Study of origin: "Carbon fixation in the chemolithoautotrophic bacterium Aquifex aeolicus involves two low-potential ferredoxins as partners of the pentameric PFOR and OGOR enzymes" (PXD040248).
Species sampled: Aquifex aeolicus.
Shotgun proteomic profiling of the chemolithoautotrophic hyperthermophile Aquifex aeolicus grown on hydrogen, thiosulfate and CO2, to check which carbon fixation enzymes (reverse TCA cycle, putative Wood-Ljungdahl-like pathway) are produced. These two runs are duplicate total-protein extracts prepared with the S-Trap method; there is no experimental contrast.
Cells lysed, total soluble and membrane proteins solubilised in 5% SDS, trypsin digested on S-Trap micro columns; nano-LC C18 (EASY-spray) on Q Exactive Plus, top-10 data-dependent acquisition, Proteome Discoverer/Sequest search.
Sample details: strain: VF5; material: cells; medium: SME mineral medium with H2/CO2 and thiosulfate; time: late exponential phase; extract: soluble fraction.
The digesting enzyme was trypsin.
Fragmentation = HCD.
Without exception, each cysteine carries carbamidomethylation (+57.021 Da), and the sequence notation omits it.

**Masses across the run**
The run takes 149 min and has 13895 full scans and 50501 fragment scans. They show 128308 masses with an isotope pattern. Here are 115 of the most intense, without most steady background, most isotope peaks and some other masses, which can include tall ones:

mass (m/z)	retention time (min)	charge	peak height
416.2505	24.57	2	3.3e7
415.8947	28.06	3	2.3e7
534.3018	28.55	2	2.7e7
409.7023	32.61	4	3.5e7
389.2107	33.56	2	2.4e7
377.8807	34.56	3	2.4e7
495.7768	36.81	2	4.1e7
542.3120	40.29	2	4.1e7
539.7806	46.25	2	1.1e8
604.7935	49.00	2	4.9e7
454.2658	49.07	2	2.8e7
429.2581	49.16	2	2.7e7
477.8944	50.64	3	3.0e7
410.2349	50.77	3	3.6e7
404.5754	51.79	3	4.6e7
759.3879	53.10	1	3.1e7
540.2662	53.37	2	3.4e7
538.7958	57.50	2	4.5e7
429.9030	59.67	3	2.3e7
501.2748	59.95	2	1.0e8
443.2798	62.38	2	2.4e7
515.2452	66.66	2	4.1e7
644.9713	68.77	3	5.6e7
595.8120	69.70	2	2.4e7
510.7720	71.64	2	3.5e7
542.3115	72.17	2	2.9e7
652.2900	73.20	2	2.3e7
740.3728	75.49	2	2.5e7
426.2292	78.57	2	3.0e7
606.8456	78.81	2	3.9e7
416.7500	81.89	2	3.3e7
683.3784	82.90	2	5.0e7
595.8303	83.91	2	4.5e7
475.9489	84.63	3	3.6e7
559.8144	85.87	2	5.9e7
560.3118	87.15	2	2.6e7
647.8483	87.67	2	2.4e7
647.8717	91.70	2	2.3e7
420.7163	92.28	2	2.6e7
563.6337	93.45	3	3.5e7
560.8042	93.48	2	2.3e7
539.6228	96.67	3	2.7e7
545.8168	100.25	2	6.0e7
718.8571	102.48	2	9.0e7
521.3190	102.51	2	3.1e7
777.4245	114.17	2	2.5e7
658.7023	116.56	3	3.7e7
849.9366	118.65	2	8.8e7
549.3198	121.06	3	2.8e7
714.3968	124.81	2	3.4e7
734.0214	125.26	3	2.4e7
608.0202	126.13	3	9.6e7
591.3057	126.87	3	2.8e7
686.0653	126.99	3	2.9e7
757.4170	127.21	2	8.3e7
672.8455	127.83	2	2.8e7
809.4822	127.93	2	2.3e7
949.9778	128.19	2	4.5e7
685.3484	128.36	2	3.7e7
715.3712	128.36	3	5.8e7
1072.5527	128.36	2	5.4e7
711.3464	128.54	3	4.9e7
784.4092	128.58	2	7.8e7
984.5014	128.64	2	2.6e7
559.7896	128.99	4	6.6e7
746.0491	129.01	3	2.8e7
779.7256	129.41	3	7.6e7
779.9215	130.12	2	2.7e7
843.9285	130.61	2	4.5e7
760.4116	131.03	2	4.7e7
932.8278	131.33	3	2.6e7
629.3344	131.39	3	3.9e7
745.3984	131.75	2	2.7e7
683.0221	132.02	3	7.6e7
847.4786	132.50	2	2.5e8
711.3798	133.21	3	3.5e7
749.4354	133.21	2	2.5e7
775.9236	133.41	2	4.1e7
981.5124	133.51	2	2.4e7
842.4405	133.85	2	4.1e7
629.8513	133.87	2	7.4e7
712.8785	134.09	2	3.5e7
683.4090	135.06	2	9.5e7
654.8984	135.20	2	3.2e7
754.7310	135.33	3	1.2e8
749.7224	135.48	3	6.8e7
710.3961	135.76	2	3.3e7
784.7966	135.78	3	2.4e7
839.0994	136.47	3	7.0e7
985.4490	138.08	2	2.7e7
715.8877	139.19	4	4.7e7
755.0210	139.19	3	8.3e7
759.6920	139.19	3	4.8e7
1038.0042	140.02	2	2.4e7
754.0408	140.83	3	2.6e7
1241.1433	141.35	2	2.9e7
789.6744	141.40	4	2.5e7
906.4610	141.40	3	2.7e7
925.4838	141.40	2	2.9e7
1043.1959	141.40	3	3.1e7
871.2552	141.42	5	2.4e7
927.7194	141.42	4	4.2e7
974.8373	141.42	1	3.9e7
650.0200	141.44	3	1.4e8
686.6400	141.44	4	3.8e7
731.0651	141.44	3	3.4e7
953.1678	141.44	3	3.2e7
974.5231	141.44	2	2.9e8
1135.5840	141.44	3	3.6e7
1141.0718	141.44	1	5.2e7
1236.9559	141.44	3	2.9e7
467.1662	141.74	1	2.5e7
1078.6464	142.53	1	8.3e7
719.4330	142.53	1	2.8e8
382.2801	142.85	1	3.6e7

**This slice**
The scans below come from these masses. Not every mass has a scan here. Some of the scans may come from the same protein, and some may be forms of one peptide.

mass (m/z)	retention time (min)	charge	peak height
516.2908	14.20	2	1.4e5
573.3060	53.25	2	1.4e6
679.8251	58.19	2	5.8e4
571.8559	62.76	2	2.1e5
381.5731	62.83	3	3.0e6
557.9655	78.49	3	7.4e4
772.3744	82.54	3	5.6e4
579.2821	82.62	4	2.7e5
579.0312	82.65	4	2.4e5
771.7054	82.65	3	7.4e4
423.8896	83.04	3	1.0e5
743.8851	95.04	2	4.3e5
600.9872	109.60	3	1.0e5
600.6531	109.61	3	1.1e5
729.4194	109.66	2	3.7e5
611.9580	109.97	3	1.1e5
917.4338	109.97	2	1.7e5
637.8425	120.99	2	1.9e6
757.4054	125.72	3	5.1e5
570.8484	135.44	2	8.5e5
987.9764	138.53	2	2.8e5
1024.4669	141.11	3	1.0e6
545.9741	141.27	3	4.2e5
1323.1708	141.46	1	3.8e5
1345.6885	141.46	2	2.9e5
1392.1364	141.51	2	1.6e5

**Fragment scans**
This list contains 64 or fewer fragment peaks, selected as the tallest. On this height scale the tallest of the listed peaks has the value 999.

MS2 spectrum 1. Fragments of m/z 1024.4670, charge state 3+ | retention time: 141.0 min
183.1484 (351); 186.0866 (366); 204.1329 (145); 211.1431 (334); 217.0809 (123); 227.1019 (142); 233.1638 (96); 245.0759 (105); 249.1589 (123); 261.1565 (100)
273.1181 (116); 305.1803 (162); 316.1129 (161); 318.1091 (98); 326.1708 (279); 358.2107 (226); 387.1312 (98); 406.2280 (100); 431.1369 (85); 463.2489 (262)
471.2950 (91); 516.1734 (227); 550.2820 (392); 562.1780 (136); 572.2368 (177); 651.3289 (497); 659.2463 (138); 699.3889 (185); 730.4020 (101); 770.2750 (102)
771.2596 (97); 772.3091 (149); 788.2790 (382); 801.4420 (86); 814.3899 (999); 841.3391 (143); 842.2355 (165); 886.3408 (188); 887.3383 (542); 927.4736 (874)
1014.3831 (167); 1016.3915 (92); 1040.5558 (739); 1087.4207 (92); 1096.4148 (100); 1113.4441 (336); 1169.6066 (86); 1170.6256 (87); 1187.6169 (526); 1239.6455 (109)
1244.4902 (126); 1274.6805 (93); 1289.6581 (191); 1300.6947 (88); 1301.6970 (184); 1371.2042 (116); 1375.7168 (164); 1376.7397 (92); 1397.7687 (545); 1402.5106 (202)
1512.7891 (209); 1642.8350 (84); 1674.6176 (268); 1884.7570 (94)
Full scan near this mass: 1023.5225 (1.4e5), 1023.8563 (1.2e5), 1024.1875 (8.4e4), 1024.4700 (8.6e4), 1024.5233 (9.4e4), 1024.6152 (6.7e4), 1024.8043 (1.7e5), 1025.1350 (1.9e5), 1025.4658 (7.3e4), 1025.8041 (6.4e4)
Peak annotations: nothing assigned
Proposed peptides: none found

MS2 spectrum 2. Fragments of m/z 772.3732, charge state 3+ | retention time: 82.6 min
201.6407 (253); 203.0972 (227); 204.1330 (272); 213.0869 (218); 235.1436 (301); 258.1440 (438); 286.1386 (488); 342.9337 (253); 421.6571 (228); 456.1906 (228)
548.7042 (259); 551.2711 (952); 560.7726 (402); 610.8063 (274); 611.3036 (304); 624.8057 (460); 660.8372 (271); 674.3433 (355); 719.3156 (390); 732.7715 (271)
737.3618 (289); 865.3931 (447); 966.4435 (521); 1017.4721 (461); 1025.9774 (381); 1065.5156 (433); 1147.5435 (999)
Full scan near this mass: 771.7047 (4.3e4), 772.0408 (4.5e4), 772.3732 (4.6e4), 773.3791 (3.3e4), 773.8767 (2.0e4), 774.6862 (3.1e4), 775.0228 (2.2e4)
Peak annotations:
mz,ion
235.1436,a2
258.1440,y2-18
551.2711,b9^2+
624.8057,b10^2+
674.3433,b11^2+
865.3931,y7
966.4435,y8
1017.4721,y17-17^2+
1025.9774,y17^2+
1065.5156,y9
Proposed peptides:
1) VYSSLREEHFVTPEYAEEK picked at isotope +2 [90%]
From: 4-diphosphocytidyl-2-C-methyl-D-erythritol kinase (ispE, O67060)

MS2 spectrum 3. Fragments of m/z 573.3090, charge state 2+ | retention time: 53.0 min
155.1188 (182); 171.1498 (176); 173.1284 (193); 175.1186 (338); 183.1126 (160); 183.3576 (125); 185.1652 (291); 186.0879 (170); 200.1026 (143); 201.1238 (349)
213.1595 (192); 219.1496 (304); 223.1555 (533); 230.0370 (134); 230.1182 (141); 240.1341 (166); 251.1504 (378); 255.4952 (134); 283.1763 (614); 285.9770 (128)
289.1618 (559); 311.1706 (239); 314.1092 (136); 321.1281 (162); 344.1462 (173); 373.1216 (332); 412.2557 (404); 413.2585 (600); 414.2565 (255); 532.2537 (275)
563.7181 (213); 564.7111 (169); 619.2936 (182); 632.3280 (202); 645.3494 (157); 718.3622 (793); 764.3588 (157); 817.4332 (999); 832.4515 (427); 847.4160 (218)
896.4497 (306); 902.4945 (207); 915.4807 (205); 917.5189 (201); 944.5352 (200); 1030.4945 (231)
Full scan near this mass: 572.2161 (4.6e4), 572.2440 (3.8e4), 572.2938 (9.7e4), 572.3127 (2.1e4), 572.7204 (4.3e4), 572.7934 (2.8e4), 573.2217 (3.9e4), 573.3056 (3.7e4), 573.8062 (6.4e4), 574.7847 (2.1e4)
Peak annotations: nothing assigned
Proposed peptides: no peptide assigned

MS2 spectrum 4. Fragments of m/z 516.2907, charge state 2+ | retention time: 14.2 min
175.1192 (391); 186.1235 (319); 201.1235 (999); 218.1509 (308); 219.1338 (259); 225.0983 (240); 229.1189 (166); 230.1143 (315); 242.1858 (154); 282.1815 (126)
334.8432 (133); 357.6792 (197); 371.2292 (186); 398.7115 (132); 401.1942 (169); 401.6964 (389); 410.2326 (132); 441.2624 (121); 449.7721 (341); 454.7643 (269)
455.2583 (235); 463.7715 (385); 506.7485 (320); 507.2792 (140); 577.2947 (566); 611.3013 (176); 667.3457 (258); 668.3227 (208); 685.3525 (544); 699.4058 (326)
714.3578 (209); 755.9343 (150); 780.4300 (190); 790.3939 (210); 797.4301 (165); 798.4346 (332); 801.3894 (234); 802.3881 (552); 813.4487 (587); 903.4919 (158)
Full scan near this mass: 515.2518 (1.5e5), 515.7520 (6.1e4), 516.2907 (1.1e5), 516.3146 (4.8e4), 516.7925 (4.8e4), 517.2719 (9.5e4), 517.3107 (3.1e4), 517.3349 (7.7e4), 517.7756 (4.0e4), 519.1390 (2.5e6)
Peak annotations:
mz,ion
186.1235,internal GK
201.1235,y2-18
219.1338,y2
242.1858,b2
371.2292,b3
398.7115,b7-17^2+
454.7643,b8-18^2+
455.2583,b8-17^2+
463.7715,b8^2+
507.2792,precursor-18^2+
611.3013,b5-17
667.3457,b6-18
668.3227,b6-17
685.3525,b6
790.3939,y7
813.4487,b7
Proposed peptides:
1) KLEEQGKLS [99%]
From: Nucleoside triphosphate pyrophosphohydrolase (aq_342, O66673)

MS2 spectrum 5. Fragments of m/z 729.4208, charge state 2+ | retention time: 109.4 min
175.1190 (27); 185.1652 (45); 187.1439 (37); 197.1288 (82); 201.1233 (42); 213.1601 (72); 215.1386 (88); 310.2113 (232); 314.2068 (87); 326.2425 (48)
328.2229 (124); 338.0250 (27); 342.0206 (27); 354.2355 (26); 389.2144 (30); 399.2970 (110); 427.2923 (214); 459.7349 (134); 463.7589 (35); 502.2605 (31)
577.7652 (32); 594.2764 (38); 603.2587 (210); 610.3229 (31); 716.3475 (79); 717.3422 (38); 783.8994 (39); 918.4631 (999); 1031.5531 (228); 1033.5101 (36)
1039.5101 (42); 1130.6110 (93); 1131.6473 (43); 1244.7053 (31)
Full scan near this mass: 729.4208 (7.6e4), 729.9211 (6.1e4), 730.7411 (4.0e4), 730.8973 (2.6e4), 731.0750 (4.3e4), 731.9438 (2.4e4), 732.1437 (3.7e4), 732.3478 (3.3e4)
Peak annotations:
mz,ion
175.1190,y1
185.1652,internal LV-28
187.1439,a2
197.1288,b2-18
213.1601,internal LV
215.1386,b2
310.2113,b3-18
314.2068,internal TLV
326.2425,internal LVI
328.2229,b3
399.2970,a4
427.2923,b4
459.7349,y9^2+
918.4631,y9
1031.5531,y10
1130.6110,y11
Proposed peptides:
1) ITLVIPQVSSSTGR [90%]
From: 4-diphosphocytidyl-2-C-methyl-D-erythritol kinase (ispE, O67060)

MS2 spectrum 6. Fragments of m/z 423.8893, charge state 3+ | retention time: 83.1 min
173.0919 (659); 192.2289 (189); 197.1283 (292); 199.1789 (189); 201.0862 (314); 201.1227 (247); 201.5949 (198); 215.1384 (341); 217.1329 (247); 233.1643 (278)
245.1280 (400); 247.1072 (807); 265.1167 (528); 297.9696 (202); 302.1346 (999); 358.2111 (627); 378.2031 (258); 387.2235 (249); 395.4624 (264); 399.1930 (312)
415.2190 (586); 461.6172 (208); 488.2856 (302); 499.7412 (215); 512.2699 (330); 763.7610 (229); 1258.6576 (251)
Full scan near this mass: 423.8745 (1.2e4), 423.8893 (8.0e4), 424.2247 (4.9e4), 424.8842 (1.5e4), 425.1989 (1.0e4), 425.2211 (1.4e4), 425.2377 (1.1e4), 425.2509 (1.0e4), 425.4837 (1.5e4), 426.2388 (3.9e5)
Peak annotations: nothing assigned
Proposed peptides: unidentified

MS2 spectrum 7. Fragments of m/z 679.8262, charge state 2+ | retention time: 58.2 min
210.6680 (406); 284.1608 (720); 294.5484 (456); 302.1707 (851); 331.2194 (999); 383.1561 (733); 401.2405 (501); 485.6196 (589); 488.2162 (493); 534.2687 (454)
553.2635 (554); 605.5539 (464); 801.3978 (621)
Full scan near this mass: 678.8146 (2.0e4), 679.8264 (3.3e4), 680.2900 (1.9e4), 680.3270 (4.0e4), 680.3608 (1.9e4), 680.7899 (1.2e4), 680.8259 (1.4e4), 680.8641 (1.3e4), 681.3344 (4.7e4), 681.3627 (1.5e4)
Peak annotations:
mz,ion
284.1608,b3-18
302.1707,b3
534.2687,y4
Proposed peptides:
1) ISTYNM[Oxidation]VCLNK [40%]
From: Hydrogenase (EYH37_01295, A0A9D1CF38), if the peptide is right

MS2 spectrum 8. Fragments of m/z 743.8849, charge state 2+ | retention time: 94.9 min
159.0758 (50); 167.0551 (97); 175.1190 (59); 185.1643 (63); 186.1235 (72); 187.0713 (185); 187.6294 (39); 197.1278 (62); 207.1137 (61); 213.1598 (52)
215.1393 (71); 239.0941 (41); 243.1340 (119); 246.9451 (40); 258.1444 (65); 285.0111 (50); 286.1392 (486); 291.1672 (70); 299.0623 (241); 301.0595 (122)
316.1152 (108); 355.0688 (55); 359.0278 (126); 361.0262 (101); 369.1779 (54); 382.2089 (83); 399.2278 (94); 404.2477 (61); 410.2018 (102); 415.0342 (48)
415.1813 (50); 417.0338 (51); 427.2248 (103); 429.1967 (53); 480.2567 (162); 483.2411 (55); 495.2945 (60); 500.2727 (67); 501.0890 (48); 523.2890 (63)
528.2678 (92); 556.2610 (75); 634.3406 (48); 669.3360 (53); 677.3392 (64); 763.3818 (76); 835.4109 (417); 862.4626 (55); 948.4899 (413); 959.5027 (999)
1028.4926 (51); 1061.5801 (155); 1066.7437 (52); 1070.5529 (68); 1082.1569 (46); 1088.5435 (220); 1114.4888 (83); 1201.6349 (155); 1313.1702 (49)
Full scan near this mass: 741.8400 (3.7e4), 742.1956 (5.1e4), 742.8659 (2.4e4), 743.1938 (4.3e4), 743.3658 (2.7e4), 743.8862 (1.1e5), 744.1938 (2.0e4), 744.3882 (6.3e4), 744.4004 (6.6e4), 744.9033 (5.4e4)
Peak annotations:
mz,ion
159.0758,a2
185.1643,internal VL-28
186.1235,y2-18
187.0713,b2
197.1278,internal PV
213.1598,internal VL
215.1393,internal LE-28
243.1340,internal LE
258.1444,a3
286.1392,b3
291.1672,y3
399.2278,b4
404.2477,y4
480.2567,y9^2+
500.2727,a5
528.2678,b5
556.2610,internal PVETE
634.3406,y6
763.3818,y7
835.4109,b8-18
862.4626,y8
959.5027,y9
1070.5529,y10-18
1088.5435,y10
1201.6349,y11
Proposed peptides:
1) GEVLEPVETEISGK [99%]
From: 4-diphosphocytidyl-2-C-methyl-D-erythritol kinase (ispE, O67060)

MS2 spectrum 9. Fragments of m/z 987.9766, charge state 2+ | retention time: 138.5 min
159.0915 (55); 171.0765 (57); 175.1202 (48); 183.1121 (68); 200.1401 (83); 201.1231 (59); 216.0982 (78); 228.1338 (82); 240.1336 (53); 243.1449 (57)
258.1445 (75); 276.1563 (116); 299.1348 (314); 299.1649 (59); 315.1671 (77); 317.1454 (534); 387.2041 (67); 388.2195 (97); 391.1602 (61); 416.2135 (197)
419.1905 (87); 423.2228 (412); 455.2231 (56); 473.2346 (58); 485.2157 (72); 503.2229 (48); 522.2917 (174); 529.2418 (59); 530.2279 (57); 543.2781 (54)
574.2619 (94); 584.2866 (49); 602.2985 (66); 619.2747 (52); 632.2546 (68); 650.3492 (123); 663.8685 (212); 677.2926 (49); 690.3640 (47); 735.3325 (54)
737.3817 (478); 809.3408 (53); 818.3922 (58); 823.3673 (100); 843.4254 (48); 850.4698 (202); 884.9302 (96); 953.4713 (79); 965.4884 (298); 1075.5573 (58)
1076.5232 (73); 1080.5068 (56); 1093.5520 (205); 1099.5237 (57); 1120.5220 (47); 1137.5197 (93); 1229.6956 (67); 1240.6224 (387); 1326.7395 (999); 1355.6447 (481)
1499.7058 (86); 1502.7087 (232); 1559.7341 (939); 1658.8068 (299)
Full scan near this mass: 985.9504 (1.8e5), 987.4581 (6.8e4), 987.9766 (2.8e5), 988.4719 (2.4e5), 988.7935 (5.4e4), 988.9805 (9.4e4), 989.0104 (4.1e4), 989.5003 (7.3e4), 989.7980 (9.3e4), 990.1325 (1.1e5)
Peak annotations:
mz,ion
171.0765,b2-18
183.1121,internal IS-18
200.1401,internal QV-28
201.1231,internal IS
216.0982,internal SQ
228.1338,internal QV
258.1445,y2-18
276.1563,y2
299.1348,b3-18
315.1671,internal SQV
317.1454,b3
388.2195,a4
391.1602,internal DFQ
416.2135,b4
419.1905,internal VGFD
423.2228,y3
455.2231,b5-18
473.2346,b5
522.2917,y4
602.2985,b6-18
650.3492,y5
735.3325,b7
737.3817,y6
850.4698,y7
884.9302,y15-18^2+
965.4884,y8
1076.5232,y9-17
1093.5520,y9
1240.6224,y10
1355.6447,y11
1502.7087,y12
1559.7341,y13
1658.8068,y14
Proposed peptides:
1) TSQVGFDFQDISQVFEK [99%]
From: Nucleoside triphosphate pyrophosphohydrolase (aq_342, O66673)

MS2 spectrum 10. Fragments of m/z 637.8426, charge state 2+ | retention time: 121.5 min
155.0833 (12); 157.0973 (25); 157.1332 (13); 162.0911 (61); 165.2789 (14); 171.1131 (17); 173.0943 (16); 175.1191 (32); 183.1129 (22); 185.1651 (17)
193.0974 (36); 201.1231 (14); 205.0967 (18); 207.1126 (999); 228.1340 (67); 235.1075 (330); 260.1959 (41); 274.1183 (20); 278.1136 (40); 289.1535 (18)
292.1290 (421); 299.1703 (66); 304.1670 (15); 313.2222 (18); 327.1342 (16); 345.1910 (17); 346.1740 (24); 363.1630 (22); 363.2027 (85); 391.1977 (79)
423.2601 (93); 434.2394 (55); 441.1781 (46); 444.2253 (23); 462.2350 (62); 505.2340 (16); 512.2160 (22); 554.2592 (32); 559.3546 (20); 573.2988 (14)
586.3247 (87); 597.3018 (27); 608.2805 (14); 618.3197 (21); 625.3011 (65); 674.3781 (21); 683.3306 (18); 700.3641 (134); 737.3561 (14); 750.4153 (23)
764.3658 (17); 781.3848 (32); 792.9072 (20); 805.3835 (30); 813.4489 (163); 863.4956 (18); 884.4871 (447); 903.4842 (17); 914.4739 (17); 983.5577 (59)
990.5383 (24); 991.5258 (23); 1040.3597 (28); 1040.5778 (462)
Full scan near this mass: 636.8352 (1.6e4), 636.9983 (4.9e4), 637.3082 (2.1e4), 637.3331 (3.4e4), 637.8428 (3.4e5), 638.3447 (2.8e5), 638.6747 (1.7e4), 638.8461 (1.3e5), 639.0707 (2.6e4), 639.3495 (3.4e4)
Peak annotations:
mz,ion
157.0973,internal GV
171.1131,internal VA
205.0967,internal FG
207.1126,a2
228.1340,internal IN
235.1075,b2
260.1959,y2
274.1183,b3-18
278.1136,internal NY
292.1290,b3
299.1703,internal AIN
304.1670,internal FGV
327.1342,internal YY
363.2027,a4
391.1977,b4
423.2601,y3
434.2394,a5
441.1781,internal NYY
444.2253,b5-18
462.2350,b5
554.2592,internal INYY
586.3247,y4
700.3641,y5
813.4489,y6
884.4871,y7
983.5577,y8
1040.5778,y9
Proposed peptides:
1) SFGVAINYYIK [99%]
From: Porin (aq_1862, O67714)

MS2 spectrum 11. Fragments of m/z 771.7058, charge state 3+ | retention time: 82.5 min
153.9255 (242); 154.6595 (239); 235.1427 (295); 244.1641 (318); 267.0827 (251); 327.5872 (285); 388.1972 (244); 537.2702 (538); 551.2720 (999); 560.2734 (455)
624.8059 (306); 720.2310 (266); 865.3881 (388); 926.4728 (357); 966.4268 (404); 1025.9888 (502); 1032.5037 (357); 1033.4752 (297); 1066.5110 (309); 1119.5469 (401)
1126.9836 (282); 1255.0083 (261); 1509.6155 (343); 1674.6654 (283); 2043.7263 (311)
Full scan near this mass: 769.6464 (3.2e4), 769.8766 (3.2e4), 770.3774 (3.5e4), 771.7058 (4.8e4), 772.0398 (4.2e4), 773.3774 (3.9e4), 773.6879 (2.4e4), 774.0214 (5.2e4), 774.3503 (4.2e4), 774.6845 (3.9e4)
Peak annotations:
mz,ion
235.1427,a2
551.2720,b9^2+
624.8059,b10^2+
865.3881,y7
966.4268,y8
1025.9888,y17^2+
Proposed peptides:
1) VYSSLREEHFVTPEYAEEK [90%]
From: 4-diphosphocytidyl-2-C-methyl-D-erythritol kinase (ispE, O67060)

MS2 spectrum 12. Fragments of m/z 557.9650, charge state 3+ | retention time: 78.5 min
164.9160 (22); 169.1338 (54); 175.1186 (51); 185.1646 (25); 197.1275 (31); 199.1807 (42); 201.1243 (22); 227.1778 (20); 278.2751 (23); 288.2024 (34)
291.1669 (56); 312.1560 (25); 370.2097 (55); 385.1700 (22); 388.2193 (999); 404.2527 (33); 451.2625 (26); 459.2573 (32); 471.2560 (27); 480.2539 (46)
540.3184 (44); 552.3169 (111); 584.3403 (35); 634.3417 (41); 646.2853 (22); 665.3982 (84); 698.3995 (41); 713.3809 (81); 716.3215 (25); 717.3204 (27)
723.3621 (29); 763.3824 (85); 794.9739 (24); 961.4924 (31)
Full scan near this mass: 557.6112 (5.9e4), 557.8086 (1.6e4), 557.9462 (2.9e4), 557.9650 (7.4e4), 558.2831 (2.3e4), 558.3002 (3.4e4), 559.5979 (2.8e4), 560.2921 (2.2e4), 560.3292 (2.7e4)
Compared with scan 8, this peptide measures about 185.12 Da heavier. Recurring here: scan 8's y3, y4, y6, y7 and y9^2+. Shifted by that mass: scan 8's b3 to 471.2560 (b5 here), b4 to 584.3403 (b6 here), b5 to 713.3809 (b7 here).
Peak annotations:
mz,ion
291.1669,y3
404.2527,y4
471.2560,b5
480.2539,y9^2+
584.3403,b6
634.3417,y6
713.3809,b7
763.3824,y7
Proposed peptides:
1) GKGEVLEPVETEISGK [90%]
From: 4-diphosphocytidyl-2-C-methyl-D-erythritol kinase (ispE, O67060)

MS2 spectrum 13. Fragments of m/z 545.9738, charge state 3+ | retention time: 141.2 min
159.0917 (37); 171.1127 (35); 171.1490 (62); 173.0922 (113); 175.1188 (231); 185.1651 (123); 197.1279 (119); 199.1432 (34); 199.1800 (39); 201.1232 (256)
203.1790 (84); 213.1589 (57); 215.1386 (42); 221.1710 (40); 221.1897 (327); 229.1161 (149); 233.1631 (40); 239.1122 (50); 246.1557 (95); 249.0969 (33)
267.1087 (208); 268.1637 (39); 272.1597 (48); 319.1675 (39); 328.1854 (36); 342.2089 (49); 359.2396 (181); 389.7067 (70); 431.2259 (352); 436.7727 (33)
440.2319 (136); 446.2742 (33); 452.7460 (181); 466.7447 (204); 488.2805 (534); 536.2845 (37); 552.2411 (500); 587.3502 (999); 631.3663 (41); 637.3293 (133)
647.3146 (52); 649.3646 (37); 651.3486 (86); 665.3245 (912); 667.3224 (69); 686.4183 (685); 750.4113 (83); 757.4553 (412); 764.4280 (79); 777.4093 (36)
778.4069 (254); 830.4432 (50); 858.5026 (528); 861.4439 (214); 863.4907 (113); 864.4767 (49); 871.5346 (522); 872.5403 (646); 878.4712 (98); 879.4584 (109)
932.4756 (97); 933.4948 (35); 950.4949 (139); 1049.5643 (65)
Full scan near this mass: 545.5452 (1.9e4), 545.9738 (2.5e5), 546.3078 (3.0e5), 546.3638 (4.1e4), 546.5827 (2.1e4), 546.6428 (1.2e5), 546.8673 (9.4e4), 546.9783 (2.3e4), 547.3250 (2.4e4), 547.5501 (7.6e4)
Peak annotations:
mz,ion
171.1127,internal IG
171.1490,internal VV-28
173.0922,internal TA
175.1188,y1
197.1279,internal LT-18
199.1432,internal VV
201.1232,internal DI-28
215.1386,internal LT
229.1161,internal DI
239.1122,a2
246.1557,y2
249.0969,b2-18
267.1087,b2
272.1597,internal TAV
328.1854,internal VVE
342.2089,y3-17
359.2396,y3
389.7067,b7^2+
431.2259,b8-18^2+
440.2319,b8^2+
466.7447,b9-18^2+
488.2805,y4
552.2411,b5
587.3502,y5
637.3293,a6
647.3146,b6-18
665.3245,b6
686.4183,y6
750.4113,a7
757.4553,y7
778.4069,b7
858.5026,y8
861.4439,b8-18
879.4584,b8
932.4756,b9-18
950.4949,b9
1049.5643,b10
Proposed peptides:
1) HEIGDILTAVVELAR [95%]
From: Nucleoside triphosphate pyrophosphohydrolase (aq_342, O66673)

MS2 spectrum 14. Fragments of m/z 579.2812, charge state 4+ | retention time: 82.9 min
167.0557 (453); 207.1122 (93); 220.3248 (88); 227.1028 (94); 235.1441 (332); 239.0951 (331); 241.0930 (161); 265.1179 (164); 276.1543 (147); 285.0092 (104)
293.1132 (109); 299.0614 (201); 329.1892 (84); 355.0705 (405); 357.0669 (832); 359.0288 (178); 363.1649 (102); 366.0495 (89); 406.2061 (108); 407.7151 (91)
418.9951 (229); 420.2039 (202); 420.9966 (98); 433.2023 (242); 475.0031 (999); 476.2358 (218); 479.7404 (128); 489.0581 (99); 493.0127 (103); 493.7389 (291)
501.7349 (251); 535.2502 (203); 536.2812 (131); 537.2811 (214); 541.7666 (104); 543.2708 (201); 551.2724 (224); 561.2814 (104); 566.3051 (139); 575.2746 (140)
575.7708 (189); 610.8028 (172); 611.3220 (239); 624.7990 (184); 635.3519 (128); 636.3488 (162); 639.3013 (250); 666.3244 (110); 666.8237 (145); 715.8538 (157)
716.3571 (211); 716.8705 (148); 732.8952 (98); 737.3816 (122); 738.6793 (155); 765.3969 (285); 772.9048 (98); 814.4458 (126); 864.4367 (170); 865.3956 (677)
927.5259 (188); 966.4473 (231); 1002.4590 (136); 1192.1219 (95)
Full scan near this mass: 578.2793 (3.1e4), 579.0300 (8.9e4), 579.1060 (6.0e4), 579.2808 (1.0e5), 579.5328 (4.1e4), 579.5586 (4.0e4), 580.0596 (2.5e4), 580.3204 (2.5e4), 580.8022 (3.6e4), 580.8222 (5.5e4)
Peak annotations:
mz,ion
235.1441,a2
276.1543,y2
433.2023,y7^2+
476.2358,y4
551.2724,b9^2+
624.7990,b10^2+
639.3013,y5
666.3244,y11-18^2+
666.8237,y11-18^2+ 13C
715.8538,b12-18^2+
716.3571,b12-17^2+
738.6793,y18^3+
865.3956,y7
966.4473,y8
Proposed peptides:
1) VYSSLREEHFVTPEYAEEK picked at isotope +1 [90%]
From: 4-diphosphocytidyl-2-C-methyl-D-erythritol kinase (ispE, O67060)

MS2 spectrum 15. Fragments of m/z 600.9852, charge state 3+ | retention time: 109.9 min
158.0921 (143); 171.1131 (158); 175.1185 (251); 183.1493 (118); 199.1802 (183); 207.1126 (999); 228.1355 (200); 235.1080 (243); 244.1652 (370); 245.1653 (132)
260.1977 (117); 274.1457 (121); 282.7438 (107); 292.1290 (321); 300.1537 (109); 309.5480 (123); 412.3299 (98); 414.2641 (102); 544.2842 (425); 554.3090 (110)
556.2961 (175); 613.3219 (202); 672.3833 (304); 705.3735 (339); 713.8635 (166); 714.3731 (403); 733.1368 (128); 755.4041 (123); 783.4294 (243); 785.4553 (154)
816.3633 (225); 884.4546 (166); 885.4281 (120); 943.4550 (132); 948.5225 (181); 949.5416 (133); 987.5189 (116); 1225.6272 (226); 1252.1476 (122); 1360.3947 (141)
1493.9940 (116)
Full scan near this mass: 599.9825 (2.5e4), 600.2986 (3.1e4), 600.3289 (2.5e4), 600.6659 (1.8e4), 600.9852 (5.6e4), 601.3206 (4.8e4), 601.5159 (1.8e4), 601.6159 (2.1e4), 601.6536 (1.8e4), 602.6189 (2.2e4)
Peak annotations:
mz,ion
158.0921,y1-17
171.1131,internal VA
175.1185,y1
207.1126,a2
228.1355,internal IN
235.1080,b2
292.1290,b3
544.2842,y5
556.2961,y9^2+
613.3219,y10^2+
672.3833,y6
705.3735,y12^2+
783.4294,y14^2+
785.4553,y7
948.5225,y8
1225.6272,y10
Proposed peptides:
1) SFGVAINYYIKGPTNR picked at isotope +1 [99%]
From: Porin (aq_1862, O67714)

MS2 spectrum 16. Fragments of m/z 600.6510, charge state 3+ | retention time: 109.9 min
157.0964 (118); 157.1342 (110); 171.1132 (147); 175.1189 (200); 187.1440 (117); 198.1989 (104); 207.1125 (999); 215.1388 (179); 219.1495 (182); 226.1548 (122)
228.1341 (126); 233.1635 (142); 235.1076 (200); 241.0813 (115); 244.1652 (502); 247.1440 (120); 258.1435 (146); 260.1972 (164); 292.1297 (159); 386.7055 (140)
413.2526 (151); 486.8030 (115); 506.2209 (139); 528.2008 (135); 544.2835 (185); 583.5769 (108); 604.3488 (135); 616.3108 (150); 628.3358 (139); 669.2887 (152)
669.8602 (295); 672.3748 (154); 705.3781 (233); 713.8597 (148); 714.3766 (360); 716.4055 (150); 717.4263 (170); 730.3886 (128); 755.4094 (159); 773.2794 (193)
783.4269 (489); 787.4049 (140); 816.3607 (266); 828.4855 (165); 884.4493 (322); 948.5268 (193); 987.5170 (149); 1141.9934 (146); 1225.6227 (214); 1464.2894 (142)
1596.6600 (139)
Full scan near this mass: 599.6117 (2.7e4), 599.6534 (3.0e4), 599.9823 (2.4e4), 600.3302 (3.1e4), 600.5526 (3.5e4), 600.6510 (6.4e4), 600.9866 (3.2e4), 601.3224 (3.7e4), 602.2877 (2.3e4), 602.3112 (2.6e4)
Against scan 10, the neutral mass is about 525.26 Da heavier. Shared peaks include that scan's b2 and b3. Shifted by that mass: that scan's y3 to 948.5268 (y8 here), y5 to 1225.6227 (y10 here).
Peak annotations:
mz,ion
175.1189,y1
207.1125,a2
228.1341,internal GVA
235.1076,b2
292.1297,b3
544.2835,y5
669.8602,y11^2+
672.3748,y6
705.3781,y12^2+
783.4269,y14^2+
948.5268,y8
1225.6227,y10
Proposed peptides:
1) SFGVAINYYIKGPTNR [99%]
From: Porin (aq_1862, O67714)

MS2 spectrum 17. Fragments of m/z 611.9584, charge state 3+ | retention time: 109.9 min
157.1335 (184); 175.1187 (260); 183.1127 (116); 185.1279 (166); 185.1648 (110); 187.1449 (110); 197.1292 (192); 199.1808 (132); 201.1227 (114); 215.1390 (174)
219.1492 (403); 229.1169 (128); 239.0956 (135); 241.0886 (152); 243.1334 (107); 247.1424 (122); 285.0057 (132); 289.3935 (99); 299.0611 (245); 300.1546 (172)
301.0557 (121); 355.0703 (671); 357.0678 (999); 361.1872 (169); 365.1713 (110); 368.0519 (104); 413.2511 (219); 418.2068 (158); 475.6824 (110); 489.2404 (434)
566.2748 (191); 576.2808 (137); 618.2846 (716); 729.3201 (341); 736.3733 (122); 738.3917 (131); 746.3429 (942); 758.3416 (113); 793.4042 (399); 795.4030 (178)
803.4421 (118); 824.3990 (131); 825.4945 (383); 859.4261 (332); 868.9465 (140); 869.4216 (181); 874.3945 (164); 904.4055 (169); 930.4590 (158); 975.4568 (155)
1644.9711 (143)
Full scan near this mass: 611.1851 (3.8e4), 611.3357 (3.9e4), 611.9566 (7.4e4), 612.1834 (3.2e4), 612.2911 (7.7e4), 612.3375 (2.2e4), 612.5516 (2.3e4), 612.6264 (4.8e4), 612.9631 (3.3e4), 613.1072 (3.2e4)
Peak annotations:
mz,ion
175.1187,y1
219.1492,a2
247.1424,b2
361.1872,b3
418.2068,y3
489.2404,y4
618.2846,y5
729.3201,y6-17
746.3429,y6
758.3416,b7-17
859.4261,y7
904.4055,b8
930.4590,y8
Proposed peptides:
1) FVNVDAEEALQEANER [99%]
From: Nucleoside triphosphate pyrophosphohydrolase (aq_342, O66673)

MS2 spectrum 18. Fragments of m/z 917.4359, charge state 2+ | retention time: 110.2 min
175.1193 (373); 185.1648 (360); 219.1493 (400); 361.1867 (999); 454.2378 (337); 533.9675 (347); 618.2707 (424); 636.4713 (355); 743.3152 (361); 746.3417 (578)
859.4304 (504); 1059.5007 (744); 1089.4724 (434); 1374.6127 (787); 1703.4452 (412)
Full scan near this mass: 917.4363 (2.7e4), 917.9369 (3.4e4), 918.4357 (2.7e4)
The same neutral mass as scan 17, at another charge and at about the same time. Recurring here: that scan's b3, y1, y6 and y7.
Peak annotations:
mz,ion
175.1193,y1
219.1493,a2
361.1867,b3
746.3417,y6
859.4304,y7
1059.5007,y9
1374.6127,y12
Proposed peptides:
1) FVNVDAEEALQEANER [90%]
From: Nucleoside triphosphate pyrophosphohydrolase (aq_342, O66673)

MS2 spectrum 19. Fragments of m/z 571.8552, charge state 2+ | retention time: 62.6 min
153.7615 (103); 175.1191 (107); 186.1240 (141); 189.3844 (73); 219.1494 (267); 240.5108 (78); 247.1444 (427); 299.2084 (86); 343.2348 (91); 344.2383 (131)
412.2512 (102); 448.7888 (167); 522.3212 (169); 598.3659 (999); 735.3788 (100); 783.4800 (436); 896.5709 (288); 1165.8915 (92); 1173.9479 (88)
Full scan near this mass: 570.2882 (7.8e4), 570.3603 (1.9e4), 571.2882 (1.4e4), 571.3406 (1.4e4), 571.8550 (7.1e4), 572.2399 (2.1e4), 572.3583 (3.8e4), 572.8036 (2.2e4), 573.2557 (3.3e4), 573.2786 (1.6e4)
Peak annotations:
mz,ion
175.1191,y1
186.1240,internal GK
219.1494,a2
247.1444,b2
299.2084,internal LGK
448.7888,y9^2+
522.3212,y10^2+
598.3659,y6
783.4800,y8
896.5709,y9
Proposed peptides:
1) VFLGKPALAAR [99%]
From: Porin (aq_1862, O67714)

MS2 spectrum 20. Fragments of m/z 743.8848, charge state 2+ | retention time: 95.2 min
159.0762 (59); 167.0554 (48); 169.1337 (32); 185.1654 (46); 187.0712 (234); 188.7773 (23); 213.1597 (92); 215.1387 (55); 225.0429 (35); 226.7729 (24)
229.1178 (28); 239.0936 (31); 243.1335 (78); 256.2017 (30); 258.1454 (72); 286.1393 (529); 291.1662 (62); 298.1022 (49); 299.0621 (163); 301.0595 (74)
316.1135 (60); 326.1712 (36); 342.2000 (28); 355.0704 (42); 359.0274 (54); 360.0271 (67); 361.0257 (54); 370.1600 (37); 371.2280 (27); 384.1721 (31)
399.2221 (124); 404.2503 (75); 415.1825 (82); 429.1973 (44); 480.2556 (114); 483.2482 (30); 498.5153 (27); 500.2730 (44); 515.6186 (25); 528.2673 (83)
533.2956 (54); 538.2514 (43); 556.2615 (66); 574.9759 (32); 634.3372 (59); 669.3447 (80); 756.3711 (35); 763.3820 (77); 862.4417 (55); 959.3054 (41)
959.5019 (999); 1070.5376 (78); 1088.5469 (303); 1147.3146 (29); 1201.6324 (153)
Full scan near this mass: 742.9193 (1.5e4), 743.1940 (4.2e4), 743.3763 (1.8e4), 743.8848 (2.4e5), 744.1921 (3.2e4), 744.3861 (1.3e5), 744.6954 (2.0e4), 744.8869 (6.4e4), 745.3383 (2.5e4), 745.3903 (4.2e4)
Same precursor as scan 8 and at about the same time. Recurring here: scan 8's y3, y4, y6, y7, y9, y9^2+, y10 and y11.
Peak annotations:
mz,ion
159.0762,a2
185.1654,internal VL-28
187.0712,b2
213.1597,internal VL
215.1387,internal LE-28
229.1178,internal EV
243.1335,internal LE
258.1454,a3
286.1393,b3
291.1662,y3
326.1712,internal EPV
342.2000,internal EVL
371.2280,a4
399.2221,b4
404.2503,y4
480.2556,y9^2+
500.2730,a5
528.2673,b5
533.2956,y5
556.2615,internal PVETE
634.3372,y6
669.3447,internal PVETEI
763.3820,y7
959.5019,y9
1070.5376,y10-18
1088.5469,y10
1201.6324,y11
Proposed peptides:
1) GEVLEPVETEISGK [99%]
From: 4-diphosphocytidyl-2-C-methyl-D-erythritol kinase (ispE, O67060)

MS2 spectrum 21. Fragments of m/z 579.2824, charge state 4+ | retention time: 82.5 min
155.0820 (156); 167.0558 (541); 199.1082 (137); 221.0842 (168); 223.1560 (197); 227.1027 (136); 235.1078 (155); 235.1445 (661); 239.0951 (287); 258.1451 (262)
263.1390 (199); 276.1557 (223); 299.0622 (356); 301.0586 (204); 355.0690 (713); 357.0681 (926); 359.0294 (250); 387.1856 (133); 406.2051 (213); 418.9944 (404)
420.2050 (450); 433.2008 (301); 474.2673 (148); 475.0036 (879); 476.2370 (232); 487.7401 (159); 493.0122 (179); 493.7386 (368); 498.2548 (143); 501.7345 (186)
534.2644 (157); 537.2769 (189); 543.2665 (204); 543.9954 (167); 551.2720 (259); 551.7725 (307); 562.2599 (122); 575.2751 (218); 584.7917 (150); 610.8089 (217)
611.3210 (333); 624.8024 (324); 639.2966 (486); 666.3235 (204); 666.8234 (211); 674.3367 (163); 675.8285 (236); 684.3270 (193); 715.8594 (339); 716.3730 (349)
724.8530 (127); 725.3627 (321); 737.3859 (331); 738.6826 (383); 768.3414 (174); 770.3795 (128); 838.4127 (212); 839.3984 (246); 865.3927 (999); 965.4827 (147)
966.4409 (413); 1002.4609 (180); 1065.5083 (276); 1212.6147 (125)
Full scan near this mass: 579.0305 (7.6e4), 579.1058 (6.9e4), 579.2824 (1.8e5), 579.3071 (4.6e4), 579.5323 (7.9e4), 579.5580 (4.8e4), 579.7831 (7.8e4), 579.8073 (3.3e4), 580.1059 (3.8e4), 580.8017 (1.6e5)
Peak annotations:
mz,ion
235.1445,a2
258.1451,y2-18
263.1390,b2
276.1557,y2
387.1856,y3-18
433.2008,y7^2+
476.2370,y4
551.2720,b9^2+
551.7725,b9^2+ 13C
624.8024,b10^2+
639.2966,y5
666.3235,y11-18^2+
666.8234,y11-18^2+ 13C
674.3367,b11^2+
684.3270,y17^3+
715.8594,b12-18^2+
738.6826,y18^3+
768.3414,y6
865.3927,y7
966.4409,y8
1065.5083,y9
Proposed peptides:
1) VYSSLREEHFVTPEYAEEK picked at isotope +1 [99%]
From: 4-diphosphocytidyl-2-C-methyl-D-erythritol kinase (ispE, O67060)

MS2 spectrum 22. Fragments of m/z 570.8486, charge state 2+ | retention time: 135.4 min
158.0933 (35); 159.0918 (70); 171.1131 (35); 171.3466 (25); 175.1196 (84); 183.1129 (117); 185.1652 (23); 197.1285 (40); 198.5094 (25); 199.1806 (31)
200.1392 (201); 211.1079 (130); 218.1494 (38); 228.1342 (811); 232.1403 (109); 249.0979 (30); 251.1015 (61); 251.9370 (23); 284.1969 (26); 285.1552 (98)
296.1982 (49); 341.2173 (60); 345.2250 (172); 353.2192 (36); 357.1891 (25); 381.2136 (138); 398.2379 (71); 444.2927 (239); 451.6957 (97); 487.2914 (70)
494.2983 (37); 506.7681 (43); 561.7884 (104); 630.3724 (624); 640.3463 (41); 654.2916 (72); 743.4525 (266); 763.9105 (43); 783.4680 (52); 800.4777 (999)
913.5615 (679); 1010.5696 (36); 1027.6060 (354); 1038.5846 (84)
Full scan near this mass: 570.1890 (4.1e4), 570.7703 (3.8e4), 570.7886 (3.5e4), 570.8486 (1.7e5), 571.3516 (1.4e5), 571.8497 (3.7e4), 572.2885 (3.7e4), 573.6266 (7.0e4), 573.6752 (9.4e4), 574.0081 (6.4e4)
Peak annotations:
mz,ion
158.0933,y1-17
159.0918,W immonium
171.1131,internal LG
175.1196,y1
200.1392,a2
211.1079,b2-17
228.1342,b2
232.1403,y2
284.1969,internal LGL
285.1552,internal NLG
341.2173,b3
345.2250,y3
357.1891,internal GLW
381.2136,b4-17
398.2379,b4
444.2927,y4
494.2983,b5-17
630.3724,y5
743.4525,y6
800.4777,y7
913.5615,y8
1010.5696,y9-17
1027.6060,y9
Proposed peptides:
1) INLGLWVLGR [99%]
From: 4-diphosphocytidyl-2-C-methyl-D-erythritol kinase (ispE, O67060)

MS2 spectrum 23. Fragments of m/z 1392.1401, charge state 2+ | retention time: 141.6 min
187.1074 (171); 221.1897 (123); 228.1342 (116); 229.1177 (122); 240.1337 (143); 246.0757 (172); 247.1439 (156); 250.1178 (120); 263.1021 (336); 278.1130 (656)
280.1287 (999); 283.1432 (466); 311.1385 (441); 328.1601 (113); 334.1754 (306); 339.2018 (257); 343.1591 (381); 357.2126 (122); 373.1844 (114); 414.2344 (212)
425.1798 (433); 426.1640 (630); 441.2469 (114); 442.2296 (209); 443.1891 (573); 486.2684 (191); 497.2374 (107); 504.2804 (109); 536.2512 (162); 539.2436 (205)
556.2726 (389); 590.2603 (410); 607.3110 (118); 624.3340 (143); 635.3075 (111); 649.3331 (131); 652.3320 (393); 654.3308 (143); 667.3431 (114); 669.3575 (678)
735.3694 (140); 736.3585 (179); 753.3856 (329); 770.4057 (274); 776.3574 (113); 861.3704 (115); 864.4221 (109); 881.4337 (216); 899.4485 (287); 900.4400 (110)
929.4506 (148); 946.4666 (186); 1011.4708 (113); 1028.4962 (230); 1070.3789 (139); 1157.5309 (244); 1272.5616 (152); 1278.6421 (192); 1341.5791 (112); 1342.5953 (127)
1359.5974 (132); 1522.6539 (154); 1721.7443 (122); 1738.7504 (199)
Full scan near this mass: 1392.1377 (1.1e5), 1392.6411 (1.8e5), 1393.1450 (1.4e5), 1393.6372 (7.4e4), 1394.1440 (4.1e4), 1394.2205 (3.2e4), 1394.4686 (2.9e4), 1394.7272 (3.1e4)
Peak annotations:
mz,ion
187.1074,internal SV
228.1342,internal NL
229.1177,b2
247.1439,internal VF
250.1178,internal YN-28
263.1021,y2-17
278.1130,internal YN
280.1287,y2
283.1432,internal FY-28
311.1385,internal FY
328.1601,internal NVN
334.1754,internal SVF
343.1591,b3
357.2126,internal VGLS
414.2344,a4
425.1798,y3-18
426.1640,y3-17
441.2469,internal NVNL
442.2296,b4
443.1891,y3
497.2374,internal SVFY
539.2436,b5-17
556.2726,b5
590.2603,y4
652.3320,b6-17
669.3575,b6
753.3856,b7-17
770.4057,b7
776.3574,y6
881.4337,b8-18
899.4485,b8
929.4506,y8-17
946.4666,y8
1011.4708,b9-17
1028.4962,b9
1157.5309,b10
1272.5616,b11
1341.5791,b12-18
1359.5974,b12
1522.6539,b13
1738.7504,b15
Proposed peptides:
1) LDNVNLTEEEDSYTDVGLSVFYNF [90%]
From: Porin (aq_1862, O67714)

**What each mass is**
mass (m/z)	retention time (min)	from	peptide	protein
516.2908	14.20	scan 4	KLEEQGKLS	Nucleoside triphosphate pyrophosphohydrolase (O66673)
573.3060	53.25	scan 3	unassigned	-
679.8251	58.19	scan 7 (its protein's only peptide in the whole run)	ISTYNM[Oxidation]VCLNK (only a guess)	Hydrogenase (A0A9D1CF38), if the peptide is right (rests on one peptide)
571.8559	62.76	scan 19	VFLGKPALAAR	Porin (O67714)
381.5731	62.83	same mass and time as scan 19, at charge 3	VFLGKPALAAR	Porin (O67714)
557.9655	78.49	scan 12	GKGEVLEPVETEISGK	ispE
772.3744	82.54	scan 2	VYSSLREEHFVTPEYAEEK picked at isotope +2	ispE
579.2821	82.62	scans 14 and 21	VYSSLREEHFVTPEYAEEK picked at isotope +1	ispE
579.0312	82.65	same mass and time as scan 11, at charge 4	VYSSLREEHFVTPEYAEEK	ispE
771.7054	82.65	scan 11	VYSSLREEHFVTPEYAEEK	ispE
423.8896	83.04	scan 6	unassigned	-
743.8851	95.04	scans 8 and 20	GEVLEPVETEISGK	ispE
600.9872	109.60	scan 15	SFGVAINYYIKGPTNR picked at isotope +1	Porin (O67714)
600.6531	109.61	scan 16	SFGVAINYYIKGPTNR	Porin (O67714)
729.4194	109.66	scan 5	ITLVIPQVSSSTGR	ispE
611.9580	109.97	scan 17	FVNVDAEEALQEANER	Nucleoside triphosphate pyrophosphohydrolase (O66673)
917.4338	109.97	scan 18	FVNVDAEEALQEANER	Nucleoside triphosphate pyrophosphohydrolase (O66673)
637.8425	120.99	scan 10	SFGVAINYYIK	Porin (O67714)
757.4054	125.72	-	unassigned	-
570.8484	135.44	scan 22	INLGLWVLGR	ispE
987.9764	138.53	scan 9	TSQVGFDFQDISQVFEK	Nucleoside triphosphate pyrophosphohydrolase (O66673)
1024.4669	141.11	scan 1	unassigned	-
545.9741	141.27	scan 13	HEIGDILTAVVELAR	Nucleoside triphosphate pyrophosphohydrolase (O66673)
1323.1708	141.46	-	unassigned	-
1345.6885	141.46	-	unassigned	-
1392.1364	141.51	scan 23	LDNVNLTEEEDSYTDVGLSVFYNF	Porin (O67714)

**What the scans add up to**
- Scans 2, 5, 8, 11, 12, 14, 20, 21 and 22: 5 peptides of 4-diphosphocytidyl-2-C-methyl-D-erythritol kinase (ispE, O67060). These scans cover residues 10-19 and 144-192 of its 268 residues.
- Scans 4, 9, 13, 17 and 18: 4 peptides of Nucleoside triphosphate pyrophosphohydrolase (aq_342, O66673). These scans cover residues 145-161, 183-213 and 249-257 of its 257 residues.
- Scans 10, 15, 16, 19 and 23: 4 peptides of Porin (aq_1862, O67714). These scans cover residues 310-320, 337-352 and 362-385 of its 385 residues.